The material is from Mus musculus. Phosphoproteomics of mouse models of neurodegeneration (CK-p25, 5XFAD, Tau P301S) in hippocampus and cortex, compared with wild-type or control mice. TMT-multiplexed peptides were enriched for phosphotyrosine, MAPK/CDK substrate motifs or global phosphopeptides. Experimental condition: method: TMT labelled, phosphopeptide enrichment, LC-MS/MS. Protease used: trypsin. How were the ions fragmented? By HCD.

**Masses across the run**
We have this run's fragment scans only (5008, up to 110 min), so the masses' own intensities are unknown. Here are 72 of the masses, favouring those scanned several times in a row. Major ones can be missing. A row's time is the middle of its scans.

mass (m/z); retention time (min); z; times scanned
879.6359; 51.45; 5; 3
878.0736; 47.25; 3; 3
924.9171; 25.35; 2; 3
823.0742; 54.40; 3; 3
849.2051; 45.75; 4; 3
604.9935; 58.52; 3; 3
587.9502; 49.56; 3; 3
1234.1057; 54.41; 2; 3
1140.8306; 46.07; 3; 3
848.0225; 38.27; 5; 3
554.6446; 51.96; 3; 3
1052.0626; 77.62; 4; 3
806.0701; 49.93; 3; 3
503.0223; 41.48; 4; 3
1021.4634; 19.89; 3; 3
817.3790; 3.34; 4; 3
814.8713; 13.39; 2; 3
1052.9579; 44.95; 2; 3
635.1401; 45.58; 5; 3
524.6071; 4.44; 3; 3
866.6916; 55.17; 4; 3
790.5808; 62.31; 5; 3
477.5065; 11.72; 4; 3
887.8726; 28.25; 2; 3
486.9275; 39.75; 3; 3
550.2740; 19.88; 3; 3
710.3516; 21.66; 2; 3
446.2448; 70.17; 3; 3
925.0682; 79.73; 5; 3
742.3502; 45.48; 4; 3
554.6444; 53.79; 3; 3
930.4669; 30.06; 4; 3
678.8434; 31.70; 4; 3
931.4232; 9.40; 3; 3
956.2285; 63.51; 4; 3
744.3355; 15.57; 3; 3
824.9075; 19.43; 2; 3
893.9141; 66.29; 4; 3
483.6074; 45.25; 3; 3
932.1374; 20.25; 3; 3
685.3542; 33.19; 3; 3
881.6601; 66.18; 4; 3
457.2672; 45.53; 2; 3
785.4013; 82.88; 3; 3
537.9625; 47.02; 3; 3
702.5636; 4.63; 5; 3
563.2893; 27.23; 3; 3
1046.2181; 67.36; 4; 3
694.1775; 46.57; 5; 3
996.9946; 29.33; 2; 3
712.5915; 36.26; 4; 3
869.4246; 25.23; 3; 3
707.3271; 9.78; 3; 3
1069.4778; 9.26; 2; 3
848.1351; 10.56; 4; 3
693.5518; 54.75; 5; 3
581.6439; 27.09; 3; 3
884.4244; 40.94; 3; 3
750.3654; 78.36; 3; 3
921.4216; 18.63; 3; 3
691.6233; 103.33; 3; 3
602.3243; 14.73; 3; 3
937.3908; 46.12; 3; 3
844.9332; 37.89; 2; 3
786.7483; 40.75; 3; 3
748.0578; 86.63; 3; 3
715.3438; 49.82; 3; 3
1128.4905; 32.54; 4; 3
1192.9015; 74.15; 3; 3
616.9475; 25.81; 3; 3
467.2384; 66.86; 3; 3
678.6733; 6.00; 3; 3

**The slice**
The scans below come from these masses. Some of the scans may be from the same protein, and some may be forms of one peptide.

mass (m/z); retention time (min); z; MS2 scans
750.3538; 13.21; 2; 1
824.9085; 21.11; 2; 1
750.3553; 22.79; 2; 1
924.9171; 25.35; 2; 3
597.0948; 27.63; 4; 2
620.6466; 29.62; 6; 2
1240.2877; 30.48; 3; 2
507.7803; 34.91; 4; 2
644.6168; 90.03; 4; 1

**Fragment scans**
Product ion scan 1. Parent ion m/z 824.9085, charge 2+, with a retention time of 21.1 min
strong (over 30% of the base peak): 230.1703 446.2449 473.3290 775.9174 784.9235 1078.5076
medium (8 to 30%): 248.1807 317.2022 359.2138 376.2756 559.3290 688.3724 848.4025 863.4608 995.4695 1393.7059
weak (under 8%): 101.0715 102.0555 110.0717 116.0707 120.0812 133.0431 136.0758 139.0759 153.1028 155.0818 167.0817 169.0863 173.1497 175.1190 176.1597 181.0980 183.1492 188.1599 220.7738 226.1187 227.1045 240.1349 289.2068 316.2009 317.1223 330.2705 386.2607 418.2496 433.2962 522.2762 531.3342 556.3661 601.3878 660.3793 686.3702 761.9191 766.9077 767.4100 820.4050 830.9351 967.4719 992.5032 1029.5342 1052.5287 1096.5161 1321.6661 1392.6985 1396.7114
Best candidate: [TMT6plex]-SEIEC[Carbamidomethyl]FT[Phospho]PK[TMT6plex]
Conf.: high
Annotation: 102.0555 [Imm-E], 120.0812 [Imm-F], 133.0431 [Imm-C(cam)], 230.1703 [tag ion], 289.2068 [a1], 317.2022 [b1], 376.2756 [y1], 418.2496 [a2], 446.2449 [b2], 473.3290 [y2], 531.3342 [a3], 556.3661 [y3-H3PO4], 559.3290 [b3], 660.3793 [a4], 688.3724 [b4], 775.9174 [p-H3PO4^2], 820.4050 [a5], 848.4025 [b5], 863.4608 [y5-H3PO4], 967.4719 [a6], 992.5032 [y6-H3PO4], 995.4695 [b6], 1078.5076 [b7-H3PO4]

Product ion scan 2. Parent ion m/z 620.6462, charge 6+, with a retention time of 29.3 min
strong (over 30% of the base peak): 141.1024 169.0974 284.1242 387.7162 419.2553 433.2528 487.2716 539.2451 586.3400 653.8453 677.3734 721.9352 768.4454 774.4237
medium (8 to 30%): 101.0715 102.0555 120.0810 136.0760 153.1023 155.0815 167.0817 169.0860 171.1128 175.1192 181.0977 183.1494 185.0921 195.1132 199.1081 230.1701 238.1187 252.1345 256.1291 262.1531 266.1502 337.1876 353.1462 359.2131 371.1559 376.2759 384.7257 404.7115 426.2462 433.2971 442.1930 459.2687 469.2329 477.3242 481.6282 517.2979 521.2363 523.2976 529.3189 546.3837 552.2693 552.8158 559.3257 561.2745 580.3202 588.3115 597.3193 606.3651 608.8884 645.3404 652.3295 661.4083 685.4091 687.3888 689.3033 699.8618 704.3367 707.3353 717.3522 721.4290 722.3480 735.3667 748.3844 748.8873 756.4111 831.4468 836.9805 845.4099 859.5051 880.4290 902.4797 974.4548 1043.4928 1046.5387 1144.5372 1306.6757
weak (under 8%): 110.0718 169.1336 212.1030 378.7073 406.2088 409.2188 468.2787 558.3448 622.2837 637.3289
Best candidate: [TMT6plex]-EQVVT[Phospho]PPAASDIPADSPAPAPPGPTGSAGPPGPPGPR
Conf.: fairly high
Annotation: 101.0715 [Imm-Q], 102.0555 [Imm-E], 175.1192 [y1], 230.1701 [tag ion], 238.1187 [int. SPA-H2O], 252.1345 [int. PPG], 256.1291 [int. SPA], 262.1531 [y5^2], 266.1502 [int. PPA], 284.1242 [int. PAD], 337.1876 [int. PPAA], 359.2131 [b1], 371.1559 [int. PADS], 387.7162 [y8^2], 406.2088 [int. PGPPG], 409.2188 [y4-NH3], 426.2462 [y4], 442.1930 [int. PAASD], 487.2716 [b2], 523.2976 [y5], 539.2451 [int. PPAASD], 558.3448 [a3], 580.3202 [y6], 586.3400 [b3], 677.3734 [y7], 685.4091 [b4], 699.8618 [y16^2], 748.3844 [y17^2], 748.8873 [y17^2 isotope], 768.4454 [b5-H3PO4], 774.4237 [y8], 831.4468 [y9], 902.4797 [y10], 1043.4928 [b7-NH3], 1046.5387 [y12], 1306.6757 [b11-H3PO4]

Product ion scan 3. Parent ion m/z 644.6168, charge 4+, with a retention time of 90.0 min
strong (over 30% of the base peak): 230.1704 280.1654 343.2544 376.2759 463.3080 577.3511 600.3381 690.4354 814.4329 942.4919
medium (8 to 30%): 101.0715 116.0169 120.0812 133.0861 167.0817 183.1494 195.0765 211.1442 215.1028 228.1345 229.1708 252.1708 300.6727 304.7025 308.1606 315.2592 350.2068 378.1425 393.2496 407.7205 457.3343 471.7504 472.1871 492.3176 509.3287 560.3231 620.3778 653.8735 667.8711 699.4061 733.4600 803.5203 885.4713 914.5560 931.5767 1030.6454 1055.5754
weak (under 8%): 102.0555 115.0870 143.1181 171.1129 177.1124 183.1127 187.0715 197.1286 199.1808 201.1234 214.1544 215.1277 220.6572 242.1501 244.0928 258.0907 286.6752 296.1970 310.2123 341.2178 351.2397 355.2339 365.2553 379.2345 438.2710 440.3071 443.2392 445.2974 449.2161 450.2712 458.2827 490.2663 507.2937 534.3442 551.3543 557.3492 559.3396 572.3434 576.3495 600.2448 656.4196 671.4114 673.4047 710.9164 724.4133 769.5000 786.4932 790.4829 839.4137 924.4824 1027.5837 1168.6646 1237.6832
Best candidate: [TMT6plex]-IPC[Carbamidomethyl]VDAGLIS[Phospho]PLVQLLNSK[TMT6plex]
Conf.: high
Annotation: 101.0715 [Imm-Q], 143.1181 [int. GL-CO], 171.1129 [int. GL], 183.1494 [int. PL-CO], 187.0715 [int. DA], 211.1442 [int. PL], 214.1544 [int. QL-CO], 215.1028 [int. VD], 228.1345 [int. VQ], 230.1704 [tag ion], 242.1501 [int. QL], 244.0928 [int. DAG], 258.0907 [int. PC[Carbamidomethyl]], 310.2123 [int. PLV], 315.2592 [a1], 341.2178 [int. LVQ], 343.2544 [b1], 355.2339 [int. QLL], 376.2759 [y1], 378.1425 [int. IS[Phospho]P], 438.2710 [int. PLVQ], 440.3071 [b2], 445.2974 [y2-H2O], 463.3080 [y2], 472.1871 [int. PC[Carbamidomethyl]VD], 551.3543 [int. PLVQL], 559.3396 [y3-H2O], 560.3231 [y3-NH3], 572.3434 [a3], 577.3511 [y3], 600.2448 [int. PC[Carbamidomethyl]VDAG], 600.3381 [b3], 671.4114 [a4], 673.4047 [y4-NH3], 690.4354 [y4], 699.4061 [b4], 786.4932 [y5-NH3], 803.5203 [y5], 814.4329 [b5], 885.4713 [b6], 914.5560 [y6-NH3], 924.4824 [b7-H2O], 931.5767 [y6], 942.4919 [b7], 1027.5837 [a8], 1030.6454 [y7], 1055.5754 [b8], 1168.6646 [b9], 1237.6832 [b10-H3PO4]

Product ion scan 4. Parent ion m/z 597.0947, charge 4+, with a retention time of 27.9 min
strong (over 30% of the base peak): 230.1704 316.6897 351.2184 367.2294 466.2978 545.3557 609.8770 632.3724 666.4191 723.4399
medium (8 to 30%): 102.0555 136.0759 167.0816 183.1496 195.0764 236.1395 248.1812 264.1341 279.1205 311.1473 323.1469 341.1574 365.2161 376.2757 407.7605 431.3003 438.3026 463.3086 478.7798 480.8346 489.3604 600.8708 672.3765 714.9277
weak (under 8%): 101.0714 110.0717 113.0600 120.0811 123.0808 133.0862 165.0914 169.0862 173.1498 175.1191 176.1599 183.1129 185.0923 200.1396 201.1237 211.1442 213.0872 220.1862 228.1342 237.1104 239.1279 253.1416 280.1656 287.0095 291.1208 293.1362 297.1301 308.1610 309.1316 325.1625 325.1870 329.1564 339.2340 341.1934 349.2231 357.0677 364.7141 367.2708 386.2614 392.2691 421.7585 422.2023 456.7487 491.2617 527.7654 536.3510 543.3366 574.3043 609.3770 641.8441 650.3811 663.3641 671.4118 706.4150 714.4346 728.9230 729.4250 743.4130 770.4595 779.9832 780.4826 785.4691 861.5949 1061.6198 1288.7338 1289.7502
Best candidate: [TMT6plex]-HVPS[Phospho]PLNLEEVQK[TMT6plex]K[TMT6plex]
Conf.: high
Annotation: 101.0714 [Imm-Q], 102.0555 [Imm-E], 110.0717 [Imm-H], 183.1496 [int. PL-CO], 200.1396 [int. LN-CO], 211.1442 [int. PL], 228.1342 [int. LN], 230.1704 [tag ion], 316.6897 [b4-H3PO4^2], 325.1870 [int. PLN], 339.2340 [a1], 365.2161 [b5-H3PO4^2], 367.2294 [b1], 367.2708 [y2^2], 376.2757 [y1], 421.7585 [b6-H3PO4^2], 431.3003 [y3^2], 438.3026 [a2], 466.2978 [b2], 478.7798 [b7-H3PO4^2], 480.8346 [y4^2], 527.7654 [b7^2], 536.3510 [y5-H2O^2], 545.3557 [y5^2], 600.8708 [y6-H2O^2], 609.8770 [y6^2], 632.3724 [b4-H3PO4], 666.4191 [y7^2], 714.4346 [y8-H2O^2], 714.9277 [y8-NH3^2], 723.4399 [y8^2], 729.4250 [b5-H3PO4], 779.9832 [y9^2], 861.5949 [y3]

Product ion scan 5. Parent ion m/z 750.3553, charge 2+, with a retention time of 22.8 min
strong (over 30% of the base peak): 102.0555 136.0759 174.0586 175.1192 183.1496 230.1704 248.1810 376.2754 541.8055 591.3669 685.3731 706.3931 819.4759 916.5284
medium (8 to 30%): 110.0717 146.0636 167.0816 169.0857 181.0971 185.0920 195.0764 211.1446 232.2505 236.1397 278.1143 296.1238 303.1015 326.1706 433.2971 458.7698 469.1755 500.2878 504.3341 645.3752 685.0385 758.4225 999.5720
Best candidate: [Acetyl]-METT[Phospho]PLNSQK[TMT6plex]
Conf.: medium
Close rivals: [Acetyl]-MET[Phospho]TPLNSQK[TMT6plex] (very low)
Annotation (best match): 102.0555 [Imm-E], 146.0636 [a1], 174.0586 [b1], 230.1704 [tag ion], 303.1015 [b2], 376.2754 [y1], 504.3341 [y2], 591.3669 [y3]

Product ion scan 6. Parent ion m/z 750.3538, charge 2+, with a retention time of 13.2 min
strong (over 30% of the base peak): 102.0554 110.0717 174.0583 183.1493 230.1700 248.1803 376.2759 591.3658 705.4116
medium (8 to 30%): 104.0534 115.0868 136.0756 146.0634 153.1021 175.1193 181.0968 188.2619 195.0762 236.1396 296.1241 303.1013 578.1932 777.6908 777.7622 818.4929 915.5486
Best candidate: [Acetyl]-METT[Phospho]PLNSQK[TMT6plex]
Conf.: medium
Close rivals: [Acetyl]-MET[Phospho]TPLNSQK[TMT6plex] (very low)
Annotation (best match): 102.0554 [Imm-E], 104.0534 [Imm-M], 146.0634 [a1], 174.0583 [b1], 230.1700 [tag ion], 303.1013 [b2], 376.2759 [y1], 591.3658 [y3], 705.4116 [y4], 818.4929 [y5], 915.5486 [y6]

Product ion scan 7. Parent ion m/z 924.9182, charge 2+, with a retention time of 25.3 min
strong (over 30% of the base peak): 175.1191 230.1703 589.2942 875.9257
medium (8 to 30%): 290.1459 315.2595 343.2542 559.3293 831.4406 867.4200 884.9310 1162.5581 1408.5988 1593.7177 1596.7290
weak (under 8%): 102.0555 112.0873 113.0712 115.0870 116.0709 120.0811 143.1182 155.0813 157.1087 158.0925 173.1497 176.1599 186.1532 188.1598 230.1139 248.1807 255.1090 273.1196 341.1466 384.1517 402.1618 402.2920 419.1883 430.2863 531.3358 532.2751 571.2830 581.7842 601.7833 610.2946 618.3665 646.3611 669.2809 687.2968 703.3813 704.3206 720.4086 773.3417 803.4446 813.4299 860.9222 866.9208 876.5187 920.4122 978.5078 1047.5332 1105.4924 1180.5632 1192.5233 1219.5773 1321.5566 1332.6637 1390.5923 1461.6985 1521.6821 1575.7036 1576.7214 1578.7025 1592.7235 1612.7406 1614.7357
Best candidate: [TMT6plex]-ISESGQFS[Phospho]DGLEDR
Conf.: high
Annotation: 102.0555 [Imm-E], 112.0873 [Imm-R-NH3], 120.0811 [Imm-F], 157.1087 [y1-H2O], 158.0925 [y1-NH3], 175.1191 [y1], 230.1703 [tag ion], 273.1196 [y2-NH3], 290.1459 [y2], 315.2595 [a1], 343.2542 [b1], 402.1618 [y3-NH3], 402.2920 [a2], 419.1883 [y3], 430.2863 [b2], 531.3358 [a3], 532.2751 [y4], 559.3293 [b3], 571.2830 [y5-H2O], 589.2942 [y5], 618.3665 [a4], 646.3611 [b4], 687.2968 [y6-NH3], 703.3813 [b5], 704.3206 [y6], 773.3417 [y7-H3PO4], 803.4446 [a6], 813.4299 [b6-H2O], 831.4406 [b6], 875.9257 [p-H3PO4^2], 920.4122 [y8-H3PO4], 978.5078 [b7], 1047.5332 [b8-H3PO4], 1105.4924 [y10-H3PO4], 1162.5581 [b9-H3PO4], 1192.5233 [y11-H3PO4], 1219.5773 [b10-H3PO4], 1321.5566 [y12-H3PO4], 1332.6637 [b11-H3PO4], 1408.5988 [y13-H3PO4], 1461.6985 [b12-H3PO4], 1576.7214 [b13-H3PO4]

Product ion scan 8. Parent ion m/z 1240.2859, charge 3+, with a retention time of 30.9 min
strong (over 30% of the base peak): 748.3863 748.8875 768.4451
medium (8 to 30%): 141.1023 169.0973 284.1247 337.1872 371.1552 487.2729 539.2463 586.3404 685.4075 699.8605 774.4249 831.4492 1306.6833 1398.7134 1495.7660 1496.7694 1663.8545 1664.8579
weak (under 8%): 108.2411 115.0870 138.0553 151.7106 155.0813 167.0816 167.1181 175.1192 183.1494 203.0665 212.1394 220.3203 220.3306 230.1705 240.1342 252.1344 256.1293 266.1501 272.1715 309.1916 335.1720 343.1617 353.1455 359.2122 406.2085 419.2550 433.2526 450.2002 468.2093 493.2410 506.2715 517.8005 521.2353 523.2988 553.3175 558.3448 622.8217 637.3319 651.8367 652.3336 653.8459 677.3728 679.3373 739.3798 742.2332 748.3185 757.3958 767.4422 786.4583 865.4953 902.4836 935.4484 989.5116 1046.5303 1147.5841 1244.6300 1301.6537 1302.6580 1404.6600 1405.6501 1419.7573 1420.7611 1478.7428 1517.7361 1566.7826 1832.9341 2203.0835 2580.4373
Same neutral mass as scan 2, at another charge, but 2 min later. Shared peaks include scan 2's y5, y7, y8, y9, y10, y12, y16^2 and y17^2.
Best candidate: [TMT6plex]-EQVVT[Phospho]PPAASDIPADSPAPAPPGPTGSAGPPGPPGPR
Conf.: medium
Close rivals: [TMT6plex]-EQVVTPPAAS[Phospho]DIPADSPAPAPPGPTGSAGPPGPPGPR (very low)
Annotation (best match): 141.1023 [int. PA-CO], 155.0813 [int. PG], 169.0973 [int. PA], 175.1192 [y1], 203.0665 [int. SD], 230.1705 [tag ion], 240.1342 [int. PAA], 252.1344 [int. PPG], 256.1293 [int. SPA], 266.1501 [int. PPA], 272.1715 [y2], 284.1247 [int. PAD], 337.1872 [int. PPAA], 343.1617 [int. PTGS], 359.2122 [b1], 371.1552 [int. PADS], 406.2085 [int. PGPPG], 468.2093 [int. PADSP], 487.2729 [b2], 506.2715 [y5-NH3], 523.2988 [y5], 539.2463 [int. PPAASD], 558.3448 [a3], 586.3404 [b3], 622.8217 [y14^2], 677.3728 [y7], 685.4075 [b4], 699.8605 [y16^2], 739.3798 [y17-H2O^2], 748.3863 [y17^2], 748.8875 [y17^2 isotope], 757.3958 [y8-NH3], 768.4451 [b5-H3PO4], 774.4249 [y8], 831.4492 [y9], 865.4953 [b6-H3PO4], 902.4836 [y10], 989.5116 [y11], 1046.5303 [y12], 1147.5841 [y13], 1244.6300 [y14], 1301.6537 [y15], 1302.6580 [y15 isotope], 1306.6833 [b11-H3PO4], 1398.7134 [y16], 1404.6600 [b11], 1419.7573 [b12-H3PO4], 1420.7611 [b12-H3PO4 isotope], 1478.7428 [y17-NH3], 1495.7660 [y17], 1496.7694 [y17 isotope], 1517.7361 [b12], 1663.8545 [y19], 1664.8579 [y19 isotope]

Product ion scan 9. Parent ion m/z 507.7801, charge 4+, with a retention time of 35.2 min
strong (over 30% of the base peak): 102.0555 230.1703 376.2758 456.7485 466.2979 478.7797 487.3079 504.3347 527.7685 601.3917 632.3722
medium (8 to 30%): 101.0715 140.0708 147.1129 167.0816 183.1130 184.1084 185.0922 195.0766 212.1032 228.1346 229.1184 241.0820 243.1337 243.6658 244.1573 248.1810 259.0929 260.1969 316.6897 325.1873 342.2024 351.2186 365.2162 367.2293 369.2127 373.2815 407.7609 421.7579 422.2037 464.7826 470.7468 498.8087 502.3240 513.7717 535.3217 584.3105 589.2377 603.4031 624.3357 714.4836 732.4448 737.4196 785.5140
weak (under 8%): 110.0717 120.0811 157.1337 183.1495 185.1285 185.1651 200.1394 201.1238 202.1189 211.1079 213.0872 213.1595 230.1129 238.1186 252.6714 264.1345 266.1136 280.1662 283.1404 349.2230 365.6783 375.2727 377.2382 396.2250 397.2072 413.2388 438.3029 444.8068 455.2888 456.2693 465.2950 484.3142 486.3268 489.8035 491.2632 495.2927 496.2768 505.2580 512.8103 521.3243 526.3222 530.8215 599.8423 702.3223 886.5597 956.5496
Relative to scan 4, this peptide measures about 357.26 Da lighter. Shared peaks include scan 4's b1, b2, b7^2 and y1. Shifted by that mass, divided by the ion's charge: that scan's y3 to 504.3347 (y2 here), y3^2 to 252.6714 (y2^2 here).
Best candidate: [TMT6plex]-HVPS[Phospho]PLNLEEVQK[TMT6plex]
Conf.: high
Annotation: 101.0715 [Imm-Q], 102.0555 [Imm-E], 110.0717 [Imm-H], 200.1394 [int. LN-CO], 201.1238 [int. EV-CO], 211.1079 [int. EV-H2O], 228.1346 [int. LN], 229.1184 [int. EV], 230.1703 [tag ion], 241.0820 [int. EE-H2O], 243.1337 [int. LE], 244.1573 [y2-NH3^2], 252.6714 [y2^2], 259.0929 [int. EE], 316.6897 [b4-H3PO4^2], 325.1873 [int. PLN], 365.2162 [b5-H3PO4^2], 365.6783 [b4^2], 367.2293 [b1], 376.2758 [y1], 421.7579 [b6-H3PO4^2], 438.3029 [a2], 466.2979 [b2], 470.7468 [b6^2], 478.7797 [b7-H3PO4^2], 486.3268 [y2-H2O], 487.3079 [y2-NH3], 504.3347 [y2], 527.7685 [b7^2], 535.3217 [b8-H3PO4^2], 584.3105 [b8^2], 589.2377 [int. PS[Phospho]PLN], 599.8423 [b9-H3PO4^2], 603.4031 [y3], 632.3722 [b4-H3PO4], 702.3223 [int. PS[Phospho]PLNL], 732.4448 [y4], 956.5496 [b7-H3PO4]

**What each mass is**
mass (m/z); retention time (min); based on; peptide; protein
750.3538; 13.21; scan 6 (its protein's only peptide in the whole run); [Acetyl]-METT[Phospho]PLNSQK[TMT6plex] (site uncertain); Slc6a4 (rests on one peptide)
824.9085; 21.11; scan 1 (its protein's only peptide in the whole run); [TMT6plex]-SEIEC[Carbamidomethyl]FT[Phospho]PK[TMT6plex]; Grm5 (rests on one peptide)
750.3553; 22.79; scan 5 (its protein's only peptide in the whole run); [Acetyl]-METT[Phospho]PLNSQK[TMT6plex] (site uncertain); Slc6a4 (rests on one peptide)
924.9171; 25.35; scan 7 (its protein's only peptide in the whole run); [TMT6plex]-ISESGQFS[Phospho]DGLEDR; Tmem163 (rests on one peptide)
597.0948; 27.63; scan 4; [TMT6plex]-HVPS[Phospho]PLNLEEVQK[TMT6plex]K[TMT6plex]; Sgip1
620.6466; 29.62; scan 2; [TMT6plex]-EQVVT[Phospho]PPAASDIPADSPAPAPPGPTGSAGPPGPPGPR; Sgip1
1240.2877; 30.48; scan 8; [TMT6plex]-EQVVT[Phospho]PPAASDIPADSPAPAPPGPTGSAGPPGPPGPR (site uncertain); Sgip1
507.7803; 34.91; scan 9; [TMT6plex]-HVPS[Phospho]PLNLEEVQK[TMT6plex]; Sgip1
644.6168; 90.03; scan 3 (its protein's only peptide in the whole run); [TMT6plex]-IPC[Carbamidomethyl]VDAGLIS[Phospho]PLVQLLNSK[TMT6plex]; Rap1gds1 (rests on one peptide)

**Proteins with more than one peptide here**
- Scans 2, 4, 8 and 9: 3 peptides of SH3-containing GRB2-like protein 3-interacting protein 1 (Sgip1, Q8VD37). These scans cover residues 331-381 of its 806 residues.